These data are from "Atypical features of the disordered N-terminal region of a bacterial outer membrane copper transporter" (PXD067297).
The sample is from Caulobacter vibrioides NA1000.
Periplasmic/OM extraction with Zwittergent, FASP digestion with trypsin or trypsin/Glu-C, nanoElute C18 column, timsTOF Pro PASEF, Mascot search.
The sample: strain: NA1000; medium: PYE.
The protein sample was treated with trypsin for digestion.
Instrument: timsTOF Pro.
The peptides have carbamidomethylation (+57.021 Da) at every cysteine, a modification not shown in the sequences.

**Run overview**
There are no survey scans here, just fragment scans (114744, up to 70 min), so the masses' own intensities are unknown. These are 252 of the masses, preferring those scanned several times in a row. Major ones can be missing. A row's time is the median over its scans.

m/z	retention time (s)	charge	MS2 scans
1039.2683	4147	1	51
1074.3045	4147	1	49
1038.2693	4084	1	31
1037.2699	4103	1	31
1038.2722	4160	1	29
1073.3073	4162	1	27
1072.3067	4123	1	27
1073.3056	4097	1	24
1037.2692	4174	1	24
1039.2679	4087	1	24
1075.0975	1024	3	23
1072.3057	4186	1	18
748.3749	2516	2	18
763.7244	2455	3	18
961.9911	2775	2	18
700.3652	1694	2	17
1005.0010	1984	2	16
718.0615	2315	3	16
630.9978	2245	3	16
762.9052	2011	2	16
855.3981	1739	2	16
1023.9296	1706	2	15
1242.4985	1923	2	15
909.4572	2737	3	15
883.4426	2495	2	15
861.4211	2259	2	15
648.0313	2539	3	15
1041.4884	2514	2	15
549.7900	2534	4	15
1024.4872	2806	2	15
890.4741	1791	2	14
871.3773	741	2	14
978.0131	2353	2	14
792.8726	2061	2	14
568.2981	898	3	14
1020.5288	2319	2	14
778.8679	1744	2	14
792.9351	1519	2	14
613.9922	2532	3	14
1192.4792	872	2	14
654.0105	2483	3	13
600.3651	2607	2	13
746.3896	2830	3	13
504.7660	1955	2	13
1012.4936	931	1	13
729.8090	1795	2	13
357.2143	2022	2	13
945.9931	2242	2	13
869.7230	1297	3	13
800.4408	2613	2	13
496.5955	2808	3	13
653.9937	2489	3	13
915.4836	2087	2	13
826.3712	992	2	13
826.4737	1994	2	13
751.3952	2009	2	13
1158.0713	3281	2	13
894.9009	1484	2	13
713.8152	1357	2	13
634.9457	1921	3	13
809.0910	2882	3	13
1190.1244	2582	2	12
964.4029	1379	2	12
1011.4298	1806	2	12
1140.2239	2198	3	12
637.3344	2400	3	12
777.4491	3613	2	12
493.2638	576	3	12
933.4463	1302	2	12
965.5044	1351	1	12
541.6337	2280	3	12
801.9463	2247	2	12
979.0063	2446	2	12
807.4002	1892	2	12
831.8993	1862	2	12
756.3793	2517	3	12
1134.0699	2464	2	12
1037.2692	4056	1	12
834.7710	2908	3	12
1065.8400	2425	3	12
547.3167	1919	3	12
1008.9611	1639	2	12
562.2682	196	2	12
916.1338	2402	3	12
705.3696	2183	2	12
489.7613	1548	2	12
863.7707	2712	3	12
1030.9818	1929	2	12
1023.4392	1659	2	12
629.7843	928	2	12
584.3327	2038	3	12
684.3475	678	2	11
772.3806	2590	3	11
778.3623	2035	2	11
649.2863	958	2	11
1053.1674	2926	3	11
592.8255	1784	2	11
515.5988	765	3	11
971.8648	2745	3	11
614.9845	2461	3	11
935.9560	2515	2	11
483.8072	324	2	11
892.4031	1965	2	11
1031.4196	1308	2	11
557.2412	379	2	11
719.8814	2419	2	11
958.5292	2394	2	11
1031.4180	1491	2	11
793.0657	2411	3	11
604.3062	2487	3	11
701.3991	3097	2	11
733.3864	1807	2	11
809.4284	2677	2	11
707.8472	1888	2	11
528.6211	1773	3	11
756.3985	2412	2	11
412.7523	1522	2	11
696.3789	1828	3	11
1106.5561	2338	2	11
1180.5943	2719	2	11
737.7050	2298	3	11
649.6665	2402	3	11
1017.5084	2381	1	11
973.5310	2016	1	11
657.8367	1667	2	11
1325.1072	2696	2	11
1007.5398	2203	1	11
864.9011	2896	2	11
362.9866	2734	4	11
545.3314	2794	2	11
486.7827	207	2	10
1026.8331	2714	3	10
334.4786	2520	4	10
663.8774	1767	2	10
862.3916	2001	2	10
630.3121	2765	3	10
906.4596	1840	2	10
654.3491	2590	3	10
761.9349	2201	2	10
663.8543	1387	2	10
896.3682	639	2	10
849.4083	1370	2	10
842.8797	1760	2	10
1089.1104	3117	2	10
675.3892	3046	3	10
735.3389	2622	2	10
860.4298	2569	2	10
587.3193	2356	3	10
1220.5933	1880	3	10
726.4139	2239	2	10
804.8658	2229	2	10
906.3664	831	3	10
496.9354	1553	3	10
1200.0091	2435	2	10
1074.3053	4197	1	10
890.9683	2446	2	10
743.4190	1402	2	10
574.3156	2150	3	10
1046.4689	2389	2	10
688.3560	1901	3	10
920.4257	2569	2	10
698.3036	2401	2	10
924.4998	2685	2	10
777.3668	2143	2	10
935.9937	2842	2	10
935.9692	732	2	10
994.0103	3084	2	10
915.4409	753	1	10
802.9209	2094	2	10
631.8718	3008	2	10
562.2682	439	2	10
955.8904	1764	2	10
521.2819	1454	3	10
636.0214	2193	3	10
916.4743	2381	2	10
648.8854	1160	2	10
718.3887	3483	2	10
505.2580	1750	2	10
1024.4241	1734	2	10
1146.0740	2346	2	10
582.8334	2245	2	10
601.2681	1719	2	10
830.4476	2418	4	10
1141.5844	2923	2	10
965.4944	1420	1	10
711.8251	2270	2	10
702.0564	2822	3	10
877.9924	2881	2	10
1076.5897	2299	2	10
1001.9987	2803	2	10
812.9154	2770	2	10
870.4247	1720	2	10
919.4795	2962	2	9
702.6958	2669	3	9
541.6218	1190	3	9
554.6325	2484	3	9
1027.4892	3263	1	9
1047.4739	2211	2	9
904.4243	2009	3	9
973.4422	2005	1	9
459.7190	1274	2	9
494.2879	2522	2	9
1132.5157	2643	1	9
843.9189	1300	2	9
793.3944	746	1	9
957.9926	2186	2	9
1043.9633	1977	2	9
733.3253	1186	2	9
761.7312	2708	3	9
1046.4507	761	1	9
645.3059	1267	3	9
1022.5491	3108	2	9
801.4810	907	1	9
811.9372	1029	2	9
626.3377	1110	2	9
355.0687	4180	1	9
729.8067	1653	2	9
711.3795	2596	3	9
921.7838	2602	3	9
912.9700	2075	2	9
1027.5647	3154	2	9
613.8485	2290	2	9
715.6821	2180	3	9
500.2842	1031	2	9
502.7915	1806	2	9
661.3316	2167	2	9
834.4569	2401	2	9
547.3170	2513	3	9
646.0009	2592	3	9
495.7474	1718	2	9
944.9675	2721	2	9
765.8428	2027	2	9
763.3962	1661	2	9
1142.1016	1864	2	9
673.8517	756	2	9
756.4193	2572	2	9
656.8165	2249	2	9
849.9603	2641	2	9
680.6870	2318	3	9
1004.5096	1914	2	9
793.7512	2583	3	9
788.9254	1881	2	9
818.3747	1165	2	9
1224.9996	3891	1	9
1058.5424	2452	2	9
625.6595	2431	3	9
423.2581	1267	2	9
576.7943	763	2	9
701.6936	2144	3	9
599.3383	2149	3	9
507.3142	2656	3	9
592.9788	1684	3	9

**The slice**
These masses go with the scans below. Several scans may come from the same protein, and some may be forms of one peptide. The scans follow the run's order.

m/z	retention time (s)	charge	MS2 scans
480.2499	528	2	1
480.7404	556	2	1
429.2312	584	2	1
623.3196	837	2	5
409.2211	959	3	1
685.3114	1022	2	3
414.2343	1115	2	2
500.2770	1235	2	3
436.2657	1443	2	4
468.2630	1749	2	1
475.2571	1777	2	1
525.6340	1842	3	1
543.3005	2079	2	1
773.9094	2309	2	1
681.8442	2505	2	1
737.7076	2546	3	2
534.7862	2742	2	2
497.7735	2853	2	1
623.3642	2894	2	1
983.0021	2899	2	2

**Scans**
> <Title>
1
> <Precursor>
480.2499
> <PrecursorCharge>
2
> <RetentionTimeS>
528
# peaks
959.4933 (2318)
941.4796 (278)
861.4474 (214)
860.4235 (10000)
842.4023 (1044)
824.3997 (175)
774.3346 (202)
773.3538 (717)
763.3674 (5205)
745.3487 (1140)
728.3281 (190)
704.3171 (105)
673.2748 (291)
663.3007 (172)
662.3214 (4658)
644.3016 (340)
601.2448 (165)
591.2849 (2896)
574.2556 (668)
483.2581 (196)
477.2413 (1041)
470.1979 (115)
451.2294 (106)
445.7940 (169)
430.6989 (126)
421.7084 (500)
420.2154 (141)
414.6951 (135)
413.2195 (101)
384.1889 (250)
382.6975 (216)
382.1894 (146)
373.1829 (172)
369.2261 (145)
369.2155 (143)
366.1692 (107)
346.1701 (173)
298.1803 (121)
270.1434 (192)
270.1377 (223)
Candidate: VPTANGGSTR
Posterior probability: 0.99
Alternative assignments: none
Source protein: Cation/multidrug efflux pump AcrB (acrB, A0A0H3CCS3)
Ions assigned:
- y9, 860.4235
- y8, 763.3674
- y7, 662.3214
- y6, 591.2849
- precursor, 959.4933
- y8-H2O, 745.3487
- y9-H2O, 842.4023
- y5, 477.2413
- y6-NH3, 574.2556
- y9-H2O^2, 421.7084
- y7-H2O, 644.3016
- int. PTAN, 384.1889
- b5, 483.2581
- int. PTA, 270.1434
- y3-NH3, 346.1701
- y8-H2O^2, 373.1829
- y8^2, 382.1894
- b4, 369.2155
- y4, 420.2154
- b3, 298.1803

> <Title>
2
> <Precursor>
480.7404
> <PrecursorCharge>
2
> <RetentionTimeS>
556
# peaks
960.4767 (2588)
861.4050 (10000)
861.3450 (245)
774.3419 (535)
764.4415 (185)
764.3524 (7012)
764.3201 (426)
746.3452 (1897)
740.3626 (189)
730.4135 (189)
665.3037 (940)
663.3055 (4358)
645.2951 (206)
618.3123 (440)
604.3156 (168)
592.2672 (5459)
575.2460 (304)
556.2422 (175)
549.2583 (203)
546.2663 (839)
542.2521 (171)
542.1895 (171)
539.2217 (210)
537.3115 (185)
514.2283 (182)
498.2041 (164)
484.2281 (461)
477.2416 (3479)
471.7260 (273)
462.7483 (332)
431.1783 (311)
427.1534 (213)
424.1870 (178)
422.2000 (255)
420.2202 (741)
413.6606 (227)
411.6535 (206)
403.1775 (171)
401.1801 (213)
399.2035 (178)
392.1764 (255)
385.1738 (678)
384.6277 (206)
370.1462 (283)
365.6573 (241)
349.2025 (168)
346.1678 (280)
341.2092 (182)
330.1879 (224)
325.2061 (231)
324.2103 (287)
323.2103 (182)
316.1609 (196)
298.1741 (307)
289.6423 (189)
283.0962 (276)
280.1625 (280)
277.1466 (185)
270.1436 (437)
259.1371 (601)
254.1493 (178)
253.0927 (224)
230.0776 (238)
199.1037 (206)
Compared with scan 1, this peptide measures about 0.98 Da heavier. Recurring here: scan 1's b3, y4 and y5. Shifted by that mass: that scan's y6 to 592.2672, y7 to 663.3055, y8 to 764.3524, y9 to 861.4050.
Candidate: VPTAN(deam)GGSTR
Posterior probability: 0.99
Alternative assignments: none
Source protein: Cation/multidrug efflux pump AcrB (acrB, A0A0H3CCS3)
Ions assigned:
- y9, 861.4050
- y8, 764.3524
- y6, 592.2672
- y7, 663.3055
- y5, 477.2416
- precursor, 960.4767
- y8-H2O, 746.3452
- y4, 420.2202
- int. PTAN(deam), 385.1738
- y2-NH3, 259.1371
- int. PTA, 270.1436
- b3, 298.1741
- y6-NH3, 575.2460
- b3-H2O, 280.1625
- y3-NH3, 346.1678
- y9-H2O^2, 422.2000
- int. N(deam)GG, 230.0776
- y7-H2O, 645.2951

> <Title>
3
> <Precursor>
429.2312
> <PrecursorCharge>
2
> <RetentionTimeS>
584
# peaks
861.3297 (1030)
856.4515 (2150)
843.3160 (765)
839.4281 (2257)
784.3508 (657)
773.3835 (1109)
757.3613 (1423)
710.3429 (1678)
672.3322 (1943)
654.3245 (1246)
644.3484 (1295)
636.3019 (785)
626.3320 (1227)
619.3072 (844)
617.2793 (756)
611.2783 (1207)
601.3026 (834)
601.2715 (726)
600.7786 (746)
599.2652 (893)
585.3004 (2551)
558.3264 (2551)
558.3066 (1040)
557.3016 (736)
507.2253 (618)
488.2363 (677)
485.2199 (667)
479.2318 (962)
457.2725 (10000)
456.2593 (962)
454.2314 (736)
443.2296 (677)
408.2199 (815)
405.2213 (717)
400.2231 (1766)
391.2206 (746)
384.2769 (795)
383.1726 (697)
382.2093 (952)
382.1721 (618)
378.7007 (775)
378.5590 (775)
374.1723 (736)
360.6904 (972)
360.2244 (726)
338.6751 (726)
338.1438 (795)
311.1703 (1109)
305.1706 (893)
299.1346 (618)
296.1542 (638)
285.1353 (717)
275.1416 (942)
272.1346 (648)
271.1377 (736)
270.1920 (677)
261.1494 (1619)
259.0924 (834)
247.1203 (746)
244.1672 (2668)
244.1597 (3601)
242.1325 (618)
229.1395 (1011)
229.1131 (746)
Candidate: not identified
Several fragments fit a peptide of similar m/z: ALRDESEEDPK (3+, m/z 430.21): y2 244.1672, b4 456.2593, y4 488.2363, b5 585.3004, y5 617.2793, b6 672.3322

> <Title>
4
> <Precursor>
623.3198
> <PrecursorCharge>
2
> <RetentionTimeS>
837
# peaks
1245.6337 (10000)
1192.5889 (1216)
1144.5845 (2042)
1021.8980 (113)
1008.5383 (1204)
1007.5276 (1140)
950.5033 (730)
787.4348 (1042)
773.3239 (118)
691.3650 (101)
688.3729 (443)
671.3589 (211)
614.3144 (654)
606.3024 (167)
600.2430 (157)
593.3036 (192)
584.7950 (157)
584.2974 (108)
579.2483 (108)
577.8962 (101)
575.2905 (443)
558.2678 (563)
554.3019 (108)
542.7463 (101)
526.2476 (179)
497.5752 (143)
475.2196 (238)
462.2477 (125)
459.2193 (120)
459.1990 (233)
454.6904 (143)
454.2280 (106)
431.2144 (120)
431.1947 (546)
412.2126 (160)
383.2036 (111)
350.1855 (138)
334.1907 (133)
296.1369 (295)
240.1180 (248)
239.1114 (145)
Candidate: THGYVINQSAR
Posterior probability: 0.99
Alternative assignments: none
Source protein: LacI-family transcriptional regulator SucR (CCNA_01195, A0A0H3C7J3)
Ions assigned:
- precursor, 1245.6337
- y10, 1144.5845
- y9 isotope, 1008.5383
- y9, 1007.5276
- y7, 787.4348
- y8, 950.5033
- precursor-H2O^2, 614.3144
- b5, 558.2678
- y5, 575.2905
- y6, 688.3729
- b3, 296.1369
- b4, 459.1990
- b6, 671.3589
- b2, 239.1114

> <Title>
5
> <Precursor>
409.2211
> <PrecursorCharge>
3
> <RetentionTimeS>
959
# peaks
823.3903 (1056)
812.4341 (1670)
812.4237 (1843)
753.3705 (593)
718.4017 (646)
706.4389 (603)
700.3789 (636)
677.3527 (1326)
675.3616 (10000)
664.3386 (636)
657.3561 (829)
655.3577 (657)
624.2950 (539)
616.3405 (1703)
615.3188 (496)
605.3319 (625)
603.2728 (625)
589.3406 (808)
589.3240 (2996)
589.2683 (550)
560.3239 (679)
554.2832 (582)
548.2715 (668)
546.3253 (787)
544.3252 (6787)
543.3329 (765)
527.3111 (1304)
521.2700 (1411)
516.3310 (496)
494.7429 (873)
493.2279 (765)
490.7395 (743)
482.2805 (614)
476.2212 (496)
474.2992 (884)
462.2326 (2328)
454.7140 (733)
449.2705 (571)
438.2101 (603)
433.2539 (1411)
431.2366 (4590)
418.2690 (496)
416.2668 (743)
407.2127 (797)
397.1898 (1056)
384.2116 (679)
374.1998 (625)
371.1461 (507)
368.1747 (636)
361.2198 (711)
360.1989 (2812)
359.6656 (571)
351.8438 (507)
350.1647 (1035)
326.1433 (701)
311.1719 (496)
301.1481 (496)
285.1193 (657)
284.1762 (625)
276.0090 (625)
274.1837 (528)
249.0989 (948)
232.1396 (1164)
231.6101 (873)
Candidate: LATQHMIAQGR
Posterior probability: 0.99
Alternative assignments: none
Source protein: LacI-family transcriptional regulator SucR (CCNA_01195, A0A0H3C7J3)
Ions assigned:
- y6, 675.3616
- y5, 544.3252
- y4, 431.2366
- y3, 360.1989
- y8-NH3^2, 462.2326
- y7, 812.4237
- y9^2, 521.2700
- y2, 232.1396
- y10-NH3^2, 548.2715
- int. ATQH, 438.2101

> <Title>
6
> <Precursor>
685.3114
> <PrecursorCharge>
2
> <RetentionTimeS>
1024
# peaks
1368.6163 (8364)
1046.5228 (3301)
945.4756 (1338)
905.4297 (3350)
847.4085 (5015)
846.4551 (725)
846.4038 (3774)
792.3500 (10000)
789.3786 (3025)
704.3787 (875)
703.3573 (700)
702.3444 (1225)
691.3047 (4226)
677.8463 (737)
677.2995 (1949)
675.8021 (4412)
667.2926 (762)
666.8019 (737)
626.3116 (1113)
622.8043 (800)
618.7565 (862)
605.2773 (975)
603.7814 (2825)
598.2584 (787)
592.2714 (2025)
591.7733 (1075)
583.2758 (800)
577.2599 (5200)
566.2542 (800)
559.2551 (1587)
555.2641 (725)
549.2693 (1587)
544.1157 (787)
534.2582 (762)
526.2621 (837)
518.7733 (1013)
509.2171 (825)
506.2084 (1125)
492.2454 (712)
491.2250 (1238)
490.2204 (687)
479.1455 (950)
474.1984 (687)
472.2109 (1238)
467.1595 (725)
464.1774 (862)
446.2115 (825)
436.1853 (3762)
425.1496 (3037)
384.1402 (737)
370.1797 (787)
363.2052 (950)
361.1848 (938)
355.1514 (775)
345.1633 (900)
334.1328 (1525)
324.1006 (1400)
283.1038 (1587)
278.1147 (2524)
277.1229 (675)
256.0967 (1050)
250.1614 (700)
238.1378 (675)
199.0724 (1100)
Candidate: YCTVGSDNVAGAR
Posterior probability: 0.99
Alternative assignments: none
Source protein: LacI-family transcriptional regulator SucR (CCNA_01195, A0A0H3C7J3)
Ions assigned:
- y9, 846.4038
- y11, 1046.5228
- b3, 425.1496
- y8, 789.3786
- y12^2, 603.7814
- b2, 324.1006
- y10, 945.4756
- y7, 702.3444
- b4-H2O, 506.2084

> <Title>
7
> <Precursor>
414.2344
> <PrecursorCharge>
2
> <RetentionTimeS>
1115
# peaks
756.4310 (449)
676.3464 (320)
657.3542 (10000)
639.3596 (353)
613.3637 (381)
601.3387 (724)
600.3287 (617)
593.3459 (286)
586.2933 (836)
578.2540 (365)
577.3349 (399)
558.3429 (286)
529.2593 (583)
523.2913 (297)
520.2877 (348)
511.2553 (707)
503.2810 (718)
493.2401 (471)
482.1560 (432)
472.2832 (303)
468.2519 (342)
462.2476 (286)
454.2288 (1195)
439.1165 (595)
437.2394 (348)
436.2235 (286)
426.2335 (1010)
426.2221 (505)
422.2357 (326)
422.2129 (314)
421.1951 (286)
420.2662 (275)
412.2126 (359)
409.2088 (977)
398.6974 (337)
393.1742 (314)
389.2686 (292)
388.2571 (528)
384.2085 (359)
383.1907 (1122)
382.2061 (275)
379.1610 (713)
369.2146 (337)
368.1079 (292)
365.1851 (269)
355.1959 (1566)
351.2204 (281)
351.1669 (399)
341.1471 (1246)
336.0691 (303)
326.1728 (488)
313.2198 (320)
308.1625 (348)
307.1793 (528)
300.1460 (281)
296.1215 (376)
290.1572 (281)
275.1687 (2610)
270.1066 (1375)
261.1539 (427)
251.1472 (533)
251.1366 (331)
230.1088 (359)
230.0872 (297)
Candidate: AVGPDLAGK
Posterior probability: 0.99
Alternative assignments: none
Source protein: 3-amino-5-hydroxybenzoic acid synthase family (CCNA_03726, A0A0H3CCY7)
Ions assigned:
- y7, 657.3542
- y3, 275.1687
- int. GPD, 270.1066
- int. PDLAG, 454.2288
- int. GPDL, 383.1907
- y5, 503.2810
- y6, 600.3287
- b4-H2O, 307.1793
- y4, 388.2571
- int. PDL, 326.1728
- y8, 756.4310

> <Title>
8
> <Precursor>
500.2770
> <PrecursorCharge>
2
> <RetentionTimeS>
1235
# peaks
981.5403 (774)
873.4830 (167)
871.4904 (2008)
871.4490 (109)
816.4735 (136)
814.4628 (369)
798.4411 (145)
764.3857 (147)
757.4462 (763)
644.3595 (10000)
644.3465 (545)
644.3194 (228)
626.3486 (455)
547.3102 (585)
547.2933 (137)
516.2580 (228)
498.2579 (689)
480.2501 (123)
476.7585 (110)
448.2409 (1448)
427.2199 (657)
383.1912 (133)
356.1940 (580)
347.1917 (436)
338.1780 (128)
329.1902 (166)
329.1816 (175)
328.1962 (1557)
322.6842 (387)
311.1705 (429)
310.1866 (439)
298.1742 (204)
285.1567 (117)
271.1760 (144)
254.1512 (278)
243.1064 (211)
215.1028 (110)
Candidate: GAGGLPVTEAK
Posterior probability: 0.99
Alternative assignments: none
Source protein: 3-amino-5-hydroxybenzoic acid synthase family (CCNA_03726, A0A0H3CCY7)
Ions assigned:
- y6, 644.3595
- y9, 871.4904
- a5, 328.1962
- y4, 448.2409
- y7, 757.4462
- int. PVTEA, 498.2579
- int. PVTE, 427.2199
- y5, 547.3102
- b5, 356.1940
- y6-H2O, 626.3486
- y3, 347.1917
- y6^2, 322.6842
- y8, 814.4628
- b4, 243.1064
- int. PVT, 298.1742
- y3-H2O, 329.1816
- b9-H2O, 764.3857
- b5-H2O, 338.1780

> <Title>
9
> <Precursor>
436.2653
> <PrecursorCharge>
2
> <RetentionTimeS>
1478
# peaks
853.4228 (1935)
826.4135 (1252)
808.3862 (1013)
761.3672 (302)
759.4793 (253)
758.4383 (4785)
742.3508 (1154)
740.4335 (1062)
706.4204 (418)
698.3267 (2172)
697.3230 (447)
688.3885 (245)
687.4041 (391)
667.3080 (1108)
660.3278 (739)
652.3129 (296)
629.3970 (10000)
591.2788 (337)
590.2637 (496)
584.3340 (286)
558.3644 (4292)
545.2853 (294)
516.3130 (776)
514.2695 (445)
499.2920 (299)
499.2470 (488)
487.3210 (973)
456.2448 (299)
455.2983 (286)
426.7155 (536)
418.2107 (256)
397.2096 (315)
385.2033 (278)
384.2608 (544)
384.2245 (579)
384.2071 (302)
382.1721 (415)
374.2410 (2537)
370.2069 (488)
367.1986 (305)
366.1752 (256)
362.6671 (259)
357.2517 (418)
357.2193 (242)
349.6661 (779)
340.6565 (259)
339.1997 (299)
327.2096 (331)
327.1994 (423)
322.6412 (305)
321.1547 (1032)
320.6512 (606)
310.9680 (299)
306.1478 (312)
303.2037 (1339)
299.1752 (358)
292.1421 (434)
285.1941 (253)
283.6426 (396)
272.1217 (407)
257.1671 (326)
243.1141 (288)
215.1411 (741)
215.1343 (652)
Candidate: LEAAIAGVK
Posterior probability: 0.99
Alternative assignments: none
Source protein: 3-amino-5-hydroxybenzoic acid synthase family (CCNA_03726, A0A0H3CCY7)
Ions assigned:
- y7, 629.3970
- y8, 758.4383
- y6, 558.3644
- y4, 374.2410
- y3, 303.2037
- y8-H2O, 740.4335
- y5, 487.3210
- a2, 215.1411
- int. AAIA, 327.1994
- int. EAA, 272.1217
- b4-H2O, 367.1986
- b4, 385.2033
- y3-H2O, 285.1941
- y4-NH3, 357.2193

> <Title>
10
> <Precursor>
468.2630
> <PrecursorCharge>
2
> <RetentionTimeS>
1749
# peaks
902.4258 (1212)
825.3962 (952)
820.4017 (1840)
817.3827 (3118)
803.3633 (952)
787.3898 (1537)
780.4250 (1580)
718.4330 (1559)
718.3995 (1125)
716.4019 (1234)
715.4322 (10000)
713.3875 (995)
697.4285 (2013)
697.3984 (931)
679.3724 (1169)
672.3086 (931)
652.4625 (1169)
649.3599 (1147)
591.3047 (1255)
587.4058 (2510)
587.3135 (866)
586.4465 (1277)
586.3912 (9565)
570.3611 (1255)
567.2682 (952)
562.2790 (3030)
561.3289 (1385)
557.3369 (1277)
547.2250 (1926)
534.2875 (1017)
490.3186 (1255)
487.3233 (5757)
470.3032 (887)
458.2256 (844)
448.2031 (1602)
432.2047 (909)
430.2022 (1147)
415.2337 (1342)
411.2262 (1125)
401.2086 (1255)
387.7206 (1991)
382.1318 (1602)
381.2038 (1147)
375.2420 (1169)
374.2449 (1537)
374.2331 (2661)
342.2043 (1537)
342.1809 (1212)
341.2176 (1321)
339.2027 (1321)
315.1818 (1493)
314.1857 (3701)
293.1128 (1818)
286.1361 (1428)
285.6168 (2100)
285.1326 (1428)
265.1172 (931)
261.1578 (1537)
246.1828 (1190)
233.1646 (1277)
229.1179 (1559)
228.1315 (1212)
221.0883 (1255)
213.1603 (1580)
Candidate: GYEVLLNK
Posterior probability: 0.99
Alternative assignments: none
Source protein: LacI-family transcriptional regulator SucR (CCNA_01195, A0A0H3C7J3)
Ions assigned:
- y6, 715.4322
- y5, 586.3912
- y4, 487.3233
- b5, 562.2790
- y6-H2O, 697.4285
- y2, 261.1578
- int. EVL, 342.2043
- y3, 374.2449
- int. LLN, 341.2176
- b2, 221.0883
- a5, 534.2875
- y4-NH3, 470.3032

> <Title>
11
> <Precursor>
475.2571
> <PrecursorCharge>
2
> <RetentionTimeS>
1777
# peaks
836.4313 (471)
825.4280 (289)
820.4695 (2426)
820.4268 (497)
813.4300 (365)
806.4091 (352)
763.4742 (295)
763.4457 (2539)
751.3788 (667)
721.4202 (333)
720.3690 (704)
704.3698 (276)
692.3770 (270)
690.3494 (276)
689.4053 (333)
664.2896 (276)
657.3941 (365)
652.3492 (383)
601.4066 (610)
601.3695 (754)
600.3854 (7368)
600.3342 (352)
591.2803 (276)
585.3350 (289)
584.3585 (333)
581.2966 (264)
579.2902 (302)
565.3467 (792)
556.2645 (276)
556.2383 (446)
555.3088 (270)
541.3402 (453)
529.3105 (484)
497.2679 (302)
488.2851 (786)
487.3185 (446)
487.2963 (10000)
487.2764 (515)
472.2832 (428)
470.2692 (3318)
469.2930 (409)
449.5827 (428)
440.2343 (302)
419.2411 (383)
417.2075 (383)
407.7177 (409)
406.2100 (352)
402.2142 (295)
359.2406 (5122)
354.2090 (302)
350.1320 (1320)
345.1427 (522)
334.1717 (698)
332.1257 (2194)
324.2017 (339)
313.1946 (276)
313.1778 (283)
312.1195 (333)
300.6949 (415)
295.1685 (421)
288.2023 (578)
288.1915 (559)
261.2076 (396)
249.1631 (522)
Candidate: EGYLQALR
Posterior probability: 0.99
Alternative assignments: none
Source protein: LacI-family transcriptional regulator SucR (CCNA_01195, A0A0H3C7J3)
Ions assigned:
- y4, 487.2963
- y5, 600.3854
- y3, 359.2406
- y4-NH3, 470.2692
- y6, 763.4457
- y7, 820.4695
- b3-H2O, 332.1257
- b3, 350.1320
- y2, 288.2023
- y5^2, 300.6949
- b5, 591.2803

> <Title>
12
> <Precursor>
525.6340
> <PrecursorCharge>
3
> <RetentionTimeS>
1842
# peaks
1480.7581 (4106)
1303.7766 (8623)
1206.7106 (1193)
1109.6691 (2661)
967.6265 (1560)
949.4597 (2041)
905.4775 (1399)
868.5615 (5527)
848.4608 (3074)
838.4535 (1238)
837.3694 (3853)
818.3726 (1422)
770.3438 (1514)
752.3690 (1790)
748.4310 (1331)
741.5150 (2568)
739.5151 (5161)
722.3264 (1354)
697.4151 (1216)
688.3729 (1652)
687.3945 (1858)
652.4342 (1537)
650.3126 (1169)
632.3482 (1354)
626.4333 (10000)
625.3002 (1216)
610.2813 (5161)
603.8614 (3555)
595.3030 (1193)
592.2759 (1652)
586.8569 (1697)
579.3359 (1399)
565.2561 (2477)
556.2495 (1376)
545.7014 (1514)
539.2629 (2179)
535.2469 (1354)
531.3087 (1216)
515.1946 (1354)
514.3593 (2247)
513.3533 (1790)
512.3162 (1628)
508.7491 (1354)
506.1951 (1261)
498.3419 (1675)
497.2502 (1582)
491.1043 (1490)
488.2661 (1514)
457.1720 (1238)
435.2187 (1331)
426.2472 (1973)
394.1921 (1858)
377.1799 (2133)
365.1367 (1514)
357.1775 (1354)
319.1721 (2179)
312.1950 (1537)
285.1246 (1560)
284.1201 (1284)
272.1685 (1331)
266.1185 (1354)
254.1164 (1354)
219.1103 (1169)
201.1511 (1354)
Candidate: PSSPPSGPEILIRPK
Posterior probability: 0.99
Alternative assignments: none
Source protein: Cation/multidrug efflux pump AcrB (acrB, A0A0H3CCS3)
Ions assigned:
- y5, 626.4333
- y12, 1303.7766
- y7, 868.5615
- b7, 610.2813
- y6, 739.5151
- y11^2, 603.8614
- y10, 1109.6691
- int. PPSGPE, 565.2561
- b10, 949.4597
- y13-NH3^2, 687.3945
- y4, 513.3533
- b7-H2O, 592.2759
- b9-H2O, 818.3726
- b3-H2O, 254.1164
- b6-H2O, 535.2469
- y11, 1206.7106

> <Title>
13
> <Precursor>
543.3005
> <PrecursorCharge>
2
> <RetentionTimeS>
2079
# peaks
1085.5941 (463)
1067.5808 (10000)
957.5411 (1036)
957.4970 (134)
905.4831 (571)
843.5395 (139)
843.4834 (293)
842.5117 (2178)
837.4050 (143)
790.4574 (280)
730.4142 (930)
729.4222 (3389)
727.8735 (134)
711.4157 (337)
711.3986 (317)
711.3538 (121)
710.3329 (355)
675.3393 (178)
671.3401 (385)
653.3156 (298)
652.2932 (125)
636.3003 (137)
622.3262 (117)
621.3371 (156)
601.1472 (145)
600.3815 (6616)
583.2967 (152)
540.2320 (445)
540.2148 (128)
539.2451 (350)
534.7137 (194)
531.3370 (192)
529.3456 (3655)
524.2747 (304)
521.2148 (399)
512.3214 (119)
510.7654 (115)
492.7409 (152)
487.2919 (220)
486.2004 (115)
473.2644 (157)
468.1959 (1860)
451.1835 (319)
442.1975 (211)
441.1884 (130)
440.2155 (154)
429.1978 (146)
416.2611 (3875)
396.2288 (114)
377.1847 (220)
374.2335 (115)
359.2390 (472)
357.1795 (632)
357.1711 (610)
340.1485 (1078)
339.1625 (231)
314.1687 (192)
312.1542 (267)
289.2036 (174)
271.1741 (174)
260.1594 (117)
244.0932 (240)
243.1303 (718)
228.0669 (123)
Candidate: QDLEALGALR
Posterior probability: 0.99
Alternative assignments: none
Source protein: Cation/multidrug efflux pump AcrB (acrB, A0A0H3CCS3)
Ions assigned:
- y6, 600.3815
- y4, 416.2611
- y5, 529.3456
- y7, 729.4222
- y8, 842.5117
- b3-NH3, 340.1485
- y9, 957.5411
- b3, 357.1795
- y3, 359.2390
- precursor, 1085.5941
- b5-NH3, 540.2320
- b7-NH3, 710.3329
- b5-H2O, 539.2451
- y7-H2O, 711.4157
- b6-NH3, 653.3156
- b2, 244.0932
- b3-H2O, 339.1625
- int. LEA, 314.1687
- y2-NH3, 271.1741
- int. DLEA, 429.1978
- y5-NH3, 512.3214

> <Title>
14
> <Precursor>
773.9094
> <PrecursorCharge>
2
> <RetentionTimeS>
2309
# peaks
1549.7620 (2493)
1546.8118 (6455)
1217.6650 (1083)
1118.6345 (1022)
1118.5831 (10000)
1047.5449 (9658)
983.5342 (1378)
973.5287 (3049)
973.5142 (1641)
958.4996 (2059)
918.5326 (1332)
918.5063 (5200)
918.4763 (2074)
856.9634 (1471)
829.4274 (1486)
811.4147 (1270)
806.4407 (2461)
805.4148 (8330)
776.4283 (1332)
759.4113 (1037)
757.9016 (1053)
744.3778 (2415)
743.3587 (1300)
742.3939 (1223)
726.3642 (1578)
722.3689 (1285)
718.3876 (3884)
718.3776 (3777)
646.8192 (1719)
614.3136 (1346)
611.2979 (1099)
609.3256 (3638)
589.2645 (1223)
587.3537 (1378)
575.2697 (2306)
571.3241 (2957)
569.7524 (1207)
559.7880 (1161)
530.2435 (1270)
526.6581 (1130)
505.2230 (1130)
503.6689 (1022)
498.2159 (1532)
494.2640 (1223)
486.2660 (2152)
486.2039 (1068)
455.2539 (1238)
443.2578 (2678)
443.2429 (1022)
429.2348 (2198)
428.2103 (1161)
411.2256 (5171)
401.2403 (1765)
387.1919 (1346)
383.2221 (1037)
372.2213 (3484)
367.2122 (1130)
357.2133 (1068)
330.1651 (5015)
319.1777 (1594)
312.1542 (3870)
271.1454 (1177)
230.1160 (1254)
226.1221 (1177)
Candidate: LDTVAELSFQAGPAK
Posterior probability: 0.99
Alternative assignments: none
Source protein: Cation/multidrug efflux pump AcrB (acrB, A0A0H3CCS3)
Ions assigned:
- y11, 1118.5831
- y10, 1047.5449
- y8, 805.4148
- precursor, 1546.8118
- y9, 918.5063
- b4-H2O, 411.2256
- b3, 330.1651
- y7, 718.3876
- b3-H2O, 312.1542
- y12^2, 609.3256
- y4, 372.2213
- y6, 571.3241
- y5, 443.2578
- b4, 429.2348
- b9-H2O, 958.4996
- a4, 401.2403
- b8, 829.4274
- b8-H2O, 811.4147
- b7, 742.3939
- y11^2, 559.7880
- b6-H2O, 611.2979
- y12, 1217.6650

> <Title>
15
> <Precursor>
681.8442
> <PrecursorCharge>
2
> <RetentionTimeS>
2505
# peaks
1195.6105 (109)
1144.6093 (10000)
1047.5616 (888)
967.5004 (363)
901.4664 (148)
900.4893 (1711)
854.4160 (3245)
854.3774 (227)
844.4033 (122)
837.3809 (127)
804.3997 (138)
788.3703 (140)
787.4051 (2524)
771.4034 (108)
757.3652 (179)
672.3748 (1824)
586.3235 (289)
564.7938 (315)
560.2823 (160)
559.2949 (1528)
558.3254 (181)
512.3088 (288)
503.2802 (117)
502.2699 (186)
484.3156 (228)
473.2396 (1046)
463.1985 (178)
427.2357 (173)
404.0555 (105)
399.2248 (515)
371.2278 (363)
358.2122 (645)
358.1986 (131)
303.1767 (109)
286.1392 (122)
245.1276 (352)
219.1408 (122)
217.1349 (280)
Candidate: SMPFIDLGAQQR
Posterior probability: 0.99
Alternative assignments: none
Source protein: 3-amino-5-hydroxybenzoic acid synthase family (CCNA_03726, A0A0H3CCY7)
Ions assigned:
- y10, 1144.6093
- y7, 787.4051
- y6, 672.3748
- y8, 900.4893
- y5, 559.2949
- int. PFID, 473.2396
- y9, 1047.5616
- int. PFI, 358.2122
- int. IDLG, 399.2248
- int. PF, 245.1276
- int. PFIDL, 586.3235
- int. PF-CO, 217.1349
- y4, 502.2699
- b4, 463.1985
- b7, 804.3997
- int. DLG, 286.1392
- y2, 303.1767

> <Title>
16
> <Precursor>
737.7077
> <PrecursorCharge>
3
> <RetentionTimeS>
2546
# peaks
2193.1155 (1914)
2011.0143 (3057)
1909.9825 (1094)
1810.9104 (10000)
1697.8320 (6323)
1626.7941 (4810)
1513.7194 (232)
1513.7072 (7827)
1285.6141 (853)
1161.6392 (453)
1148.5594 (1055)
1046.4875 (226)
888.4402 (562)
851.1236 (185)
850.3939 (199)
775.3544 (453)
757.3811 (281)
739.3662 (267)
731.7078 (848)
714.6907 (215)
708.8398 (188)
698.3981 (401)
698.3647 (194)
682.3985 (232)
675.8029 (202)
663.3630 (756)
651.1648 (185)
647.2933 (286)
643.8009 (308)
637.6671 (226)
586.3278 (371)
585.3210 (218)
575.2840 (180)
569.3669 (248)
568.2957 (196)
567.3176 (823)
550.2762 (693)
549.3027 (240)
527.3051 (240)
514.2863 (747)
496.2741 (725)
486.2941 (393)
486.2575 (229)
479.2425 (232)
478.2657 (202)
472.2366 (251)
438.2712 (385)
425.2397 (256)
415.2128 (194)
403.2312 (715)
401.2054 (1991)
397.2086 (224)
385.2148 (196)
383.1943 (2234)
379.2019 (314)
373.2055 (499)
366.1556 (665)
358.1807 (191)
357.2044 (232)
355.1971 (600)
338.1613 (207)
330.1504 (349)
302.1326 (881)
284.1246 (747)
Candidate: AETVLALPMHPYLGAEDQQK
Posterior probability: 0.99
Alternative assignments: none
Source protein: 3-amino-5-hydroxybenzoic acid synthase family (CCNA_03726, A0A0H3CCY7)
Ions assigned:
- y16, 1810.9104
- y13, 1513.7072
- y15, 1697.8320
- y14, 1626.7941
- y18, 2011.0143
- b4-H2O, 383.1943
- b4, 401.2054
- y17, 1909.9825
- y10, 1148.5594
- b3, 302.1326
- y11, 1285.6141
- precursor-H2O^3, 731.7078
- b6-H2O, 567.3176
- b3-H2O, 284.1246
- b5, 514.2863
- b5-H2O, 496.2741
- y3, 403.2312
- int. PMH, 366.1556
- y8, 888.4402
- a4, 373.2055
- y7, 775.3544
- b7, 698.3981
- a5, 486.2941
- y5, 647.2933
- int. LPMH, 479.2425
- b6, 585.3210
- y12^2, 708.8398

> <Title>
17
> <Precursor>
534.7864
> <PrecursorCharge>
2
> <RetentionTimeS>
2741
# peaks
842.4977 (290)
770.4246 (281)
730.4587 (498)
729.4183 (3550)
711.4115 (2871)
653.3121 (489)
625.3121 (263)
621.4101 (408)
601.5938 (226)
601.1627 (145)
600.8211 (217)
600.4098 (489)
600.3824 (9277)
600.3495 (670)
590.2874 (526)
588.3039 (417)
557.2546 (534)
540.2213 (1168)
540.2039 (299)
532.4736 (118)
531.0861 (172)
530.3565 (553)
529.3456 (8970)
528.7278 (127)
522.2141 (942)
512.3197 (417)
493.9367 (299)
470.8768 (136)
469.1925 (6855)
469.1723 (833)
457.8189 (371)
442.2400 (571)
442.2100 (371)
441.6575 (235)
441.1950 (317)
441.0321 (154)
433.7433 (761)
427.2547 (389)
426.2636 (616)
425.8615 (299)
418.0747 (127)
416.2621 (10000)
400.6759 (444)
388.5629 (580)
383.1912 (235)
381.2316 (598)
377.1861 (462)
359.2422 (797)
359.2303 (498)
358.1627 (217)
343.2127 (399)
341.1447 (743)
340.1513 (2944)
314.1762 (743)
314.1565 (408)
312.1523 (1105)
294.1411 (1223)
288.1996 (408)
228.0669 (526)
Compared with scan 13, this peptide measures about 17.03 Da lighter. Shared peaks include that scan's y3, y4, y5, y6, y7 and y8. Moved by the same mass: scan 13's b3 to 340.1513.
Candidate: (pyro)-QDLEALGALR
Posterior probability: 0.99
Alternative assignments: none
Source protein: Cation/multidrug efflux pump AcrB (acrB, A0A0H3CCS3)
Ions assigned:
- y4, 416.2621
- y6, 600.3824
- y5, 529.3456
- b4, 469.1925
- y7, 729.4183
- b3, 340.1513
- y7-H2O, 711.4115
- b5, 540.2213
- a3, 312.1523
- b5-H2O, 522.2141
- y3, 359.2422
- b6, 653.3121
- y5-NH3, 512.3197
- y2, 288.1996
- int. LEAL, 427.2547
- a4, 441.1950
- y8, 842.4977
- int. DLE, 358.1627

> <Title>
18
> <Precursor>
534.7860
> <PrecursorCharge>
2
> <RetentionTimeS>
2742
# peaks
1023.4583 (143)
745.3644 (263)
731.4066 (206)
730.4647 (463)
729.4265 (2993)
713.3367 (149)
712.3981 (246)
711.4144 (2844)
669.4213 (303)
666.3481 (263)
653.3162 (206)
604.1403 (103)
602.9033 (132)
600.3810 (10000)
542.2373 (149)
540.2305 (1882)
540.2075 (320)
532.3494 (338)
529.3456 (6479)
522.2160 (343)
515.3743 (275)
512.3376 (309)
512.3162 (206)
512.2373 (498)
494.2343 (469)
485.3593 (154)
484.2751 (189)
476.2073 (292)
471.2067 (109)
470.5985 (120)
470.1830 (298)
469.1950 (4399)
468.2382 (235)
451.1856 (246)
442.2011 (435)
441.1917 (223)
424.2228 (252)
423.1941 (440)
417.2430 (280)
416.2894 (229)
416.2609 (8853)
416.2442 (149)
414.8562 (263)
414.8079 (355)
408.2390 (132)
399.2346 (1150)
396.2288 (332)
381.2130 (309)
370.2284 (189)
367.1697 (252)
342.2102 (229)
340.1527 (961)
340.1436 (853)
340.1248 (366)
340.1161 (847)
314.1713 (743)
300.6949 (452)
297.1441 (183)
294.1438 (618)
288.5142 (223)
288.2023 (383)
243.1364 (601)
The same precursor as scan 17 and at about the same time. Shared peaks include scan 17's b4, b5, b6, y2, y4, y5, y6 and y7.
Candidate: (pyro)-QDLEALGALR
Posterior probability: 0.99
Alternative assignments: none
Source protein: Cation/multidrug efflux pump AcrB (acrB, A0A0H3CCS3)
Ions assigned:
- y6, 600.3810
- y4, 416.2609
- y5, 529.3456
- b4, 469.1950
- y7, 729.4265
- y7-H2O, 711.4144
- b5, 540.2305
- y4-NH3, 399.2346
- b3, 340.1527
- int. LEA, 314.1713
- int. LE, 243.1364
- a5, 512.2373
- y6^2, 300.6949
- y2, 288.2023
- b5-H2O, 522.2160
- b4-H2O, 451.1856
- y7-NH3, 712.3981
- y3-NH3, 342.2102
- y5-NH3, 512.3162
- b6, 653.3162

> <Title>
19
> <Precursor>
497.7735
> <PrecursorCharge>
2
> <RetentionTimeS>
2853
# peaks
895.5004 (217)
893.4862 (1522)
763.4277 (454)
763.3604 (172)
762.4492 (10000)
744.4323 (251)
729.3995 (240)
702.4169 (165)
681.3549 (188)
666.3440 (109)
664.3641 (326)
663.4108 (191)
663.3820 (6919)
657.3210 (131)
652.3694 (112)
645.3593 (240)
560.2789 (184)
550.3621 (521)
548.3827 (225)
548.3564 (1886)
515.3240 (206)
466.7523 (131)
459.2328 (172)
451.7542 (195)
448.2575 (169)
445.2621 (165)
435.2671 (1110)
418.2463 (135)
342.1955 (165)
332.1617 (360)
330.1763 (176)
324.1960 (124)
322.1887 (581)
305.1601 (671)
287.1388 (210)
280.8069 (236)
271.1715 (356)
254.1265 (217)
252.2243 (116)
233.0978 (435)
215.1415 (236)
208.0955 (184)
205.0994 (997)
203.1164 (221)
Candidate: TMVDLLFR
Posterior probability: 0.99
Alternative assignments: none
Source protein: LacI-family transcriptional regulator SucR (CCNA_01195, A0A0H3C7J3)
Ions assigned:
- y6, 762.4492
- y5, 663.3820
- y4, 548.3564
- y7, 893.4862
- y3, 435.2671
- a2, 205.0994
- y2-NH3, 305.1601
- y2, 322.1887
- b2, 233.0978
- b3, 332.1617
- y6-H2O, 744.4323
- y5-H2O, 645.3593
- b5, 560.2789
- y3-NH3, 418.2463

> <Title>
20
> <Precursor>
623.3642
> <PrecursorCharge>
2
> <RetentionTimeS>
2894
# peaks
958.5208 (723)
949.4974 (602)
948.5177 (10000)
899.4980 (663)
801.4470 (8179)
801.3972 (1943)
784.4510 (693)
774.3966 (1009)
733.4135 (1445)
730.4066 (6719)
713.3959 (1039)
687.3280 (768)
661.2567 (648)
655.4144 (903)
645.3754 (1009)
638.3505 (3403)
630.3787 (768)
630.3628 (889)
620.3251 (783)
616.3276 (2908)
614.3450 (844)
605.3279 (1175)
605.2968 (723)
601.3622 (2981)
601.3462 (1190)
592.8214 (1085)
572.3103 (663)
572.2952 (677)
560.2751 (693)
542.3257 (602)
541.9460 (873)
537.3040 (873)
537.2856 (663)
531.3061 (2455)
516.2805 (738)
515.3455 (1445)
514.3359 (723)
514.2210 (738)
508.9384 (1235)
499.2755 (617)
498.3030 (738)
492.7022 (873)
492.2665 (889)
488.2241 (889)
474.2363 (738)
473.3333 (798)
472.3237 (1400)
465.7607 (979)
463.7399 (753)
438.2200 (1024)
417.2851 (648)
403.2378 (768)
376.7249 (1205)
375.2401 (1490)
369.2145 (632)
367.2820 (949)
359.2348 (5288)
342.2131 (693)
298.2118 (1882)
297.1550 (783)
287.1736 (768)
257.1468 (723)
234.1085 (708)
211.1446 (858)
Candidate: LAIFAEEIALR
Posterior probability: 0.99
Alternative assignments: none
Source protein: 3-amino-5-hydroxybenzoic acid synthase family (CCNA_03726, A0A0H3CCY7)
Ions assigned:
- y8, 948.5177
- y7, 801.4470
- y6, 730.4066
- y3, 359.2348
- y5, 601.3622
- y9^2, 531.3061
- b3, 298.2118
- y4, 472.3237
- y6-NH3, 713.3959
- b7, 774.3966
- y8-H2O^2, 465.7607
- b5-H2O, 498.3030
- b9, 958.5208
- y3-NH3, 342.2131

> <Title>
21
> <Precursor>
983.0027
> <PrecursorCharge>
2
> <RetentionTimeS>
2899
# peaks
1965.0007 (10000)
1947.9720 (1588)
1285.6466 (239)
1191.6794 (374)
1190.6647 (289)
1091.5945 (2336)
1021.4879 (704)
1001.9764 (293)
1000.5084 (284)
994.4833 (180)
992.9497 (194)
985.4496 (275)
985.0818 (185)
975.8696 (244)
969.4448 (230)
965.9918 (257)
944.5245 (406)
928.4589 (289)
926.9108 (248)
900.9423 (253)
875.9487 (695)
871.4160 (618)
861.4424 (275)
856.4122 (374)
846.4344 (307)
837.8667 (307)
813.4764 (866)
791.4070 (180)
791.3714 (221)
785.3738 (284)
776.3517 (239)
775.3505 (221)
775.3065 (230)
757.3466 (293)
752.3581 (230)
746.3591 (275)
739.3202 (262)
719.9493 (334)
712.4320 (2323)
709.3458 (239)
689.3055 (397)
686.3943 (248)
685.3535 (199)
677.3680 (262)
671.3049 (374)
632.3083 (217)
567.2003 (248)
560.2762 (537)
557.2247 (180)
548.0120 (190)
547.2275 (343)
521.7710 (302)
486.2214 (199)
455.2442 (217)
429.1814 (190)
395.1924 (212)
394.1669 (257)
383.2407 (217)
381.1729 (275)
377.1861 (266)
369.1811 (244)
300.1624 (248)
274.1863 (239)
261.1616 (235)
Candidate: IEGASTESVFMTPELVVR
Posterior probability: 0.90
Alternative assignments: none
Source protein: LacI-family transcriptional regulator SucR (CCNA_01195, A0A0H3C7J3)
Ions assigned:
- precursor, 1965.0007
- y9, 1091.5945
- y6, 712.4320
- y7, 813.4764
- b10, 1021.4879
- y8, 944.5245
- b9-H2O, 856.4122
- b8-H2O, 757.3466
- y10, 1190.6647
- y2, 274.1863
- b8, 775.3505

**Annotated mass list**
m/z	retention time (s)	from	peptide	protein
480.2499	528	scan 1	VPTANGGSTR	acrB
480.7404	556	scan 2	VPTAN(deam)GGSTR	acrB
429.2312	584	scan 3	unassigned	-
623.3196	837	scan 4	THGYVINQSAR	LacI-family transcriptional regulator SucR (A0A0H3C7J3)
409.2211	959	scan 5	LATQHMIAQGR	LacI-family transcriptional regulator SucR (A0A0H3C7J3)
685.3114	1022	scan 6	YCTVGSDNVAGAR	LacI-family transcriptional regulator SucR (A0A0H3C7J3)
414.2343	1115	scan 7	AVGPDLAGK	3-amino-5-hydroxybenzoic acid synthase family (A0A0H3CCY7)
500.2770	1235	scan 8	GAGGLPVTEAK	3-amino-5-hydroxybenzoic acid synthase family (A0A0H3CCY7)
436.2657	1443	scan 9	LEAAIAGVK	3-amino-5-hydroxybenzoic acid synthase family (A0A0H3CCY7)
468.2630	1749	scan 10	GYEVLLNK	LacI-family transcriptional regulator SucR (A0A0H3C7J3)
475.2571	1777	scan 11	EGYLQALR	LacI-family transcriptional regulator SucR (A0A0H3C7J3)
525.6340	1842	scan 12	PSSPPSGPEILIRPK	acrB
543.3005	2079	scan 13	QDLEALGALR	acrB
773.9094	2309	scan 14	LDTVAELSFQAGPAK	acrB
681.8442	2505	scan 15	SMPFIDLGAQQR	3-amino-5-hydroxybenzoic acid synthase family (A0A0H3CCY7)
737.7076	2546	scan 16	AETVLALPMHPYLGAEDQQK	3-amino-5-hydroxybenzoic acid synthase family (A0A0H3CCY7)
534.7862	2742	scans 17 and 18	(pyro)-QDLEALGALR	acrB
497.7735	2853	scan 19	TMVDLLFR	LacI-family transcriptional regulator SucR (A0A0H3C7J3)
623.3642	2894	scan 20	LAIFAEEIALR	3-amino-5-hydroxybenzoic acid synthase family (A0A0H3CCY7)
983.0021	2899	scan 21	IEGASTESVFMTPELVVR	LacI-family transcriptional regulator SucR (A0A0H3C7J3)

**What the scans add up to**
- Scans 1, 2, 12, 13, 14, 17 and 18: 4 peptides of Cation/multidrug efflux pump AcrB (acrB, A0A0H3CCS3). These scans cover residues 699-713 and 765-799 of its 1041 residues.
- Scans 4, 5, 6, 10, 11, 19 and 21: 7 peptides of LacI-family transcriptional regulator SucR (CCNA_01195, A0A0H3C7J3). These scans cover residues 53-63, 107-114, 169-192, 211-218, 313-320 and 322-339 of its 341 residues.
- Scans 7, 8, 9, 15, 16 and 20: 6 peptides of 3-amino-5-hydroxybenzoic acid synthase family (CCNA_03726, A0A0H3CCY7). These scans cover residues 2-13, 117-125, 224-232, 263-273 and 346-376 of its 386 residues.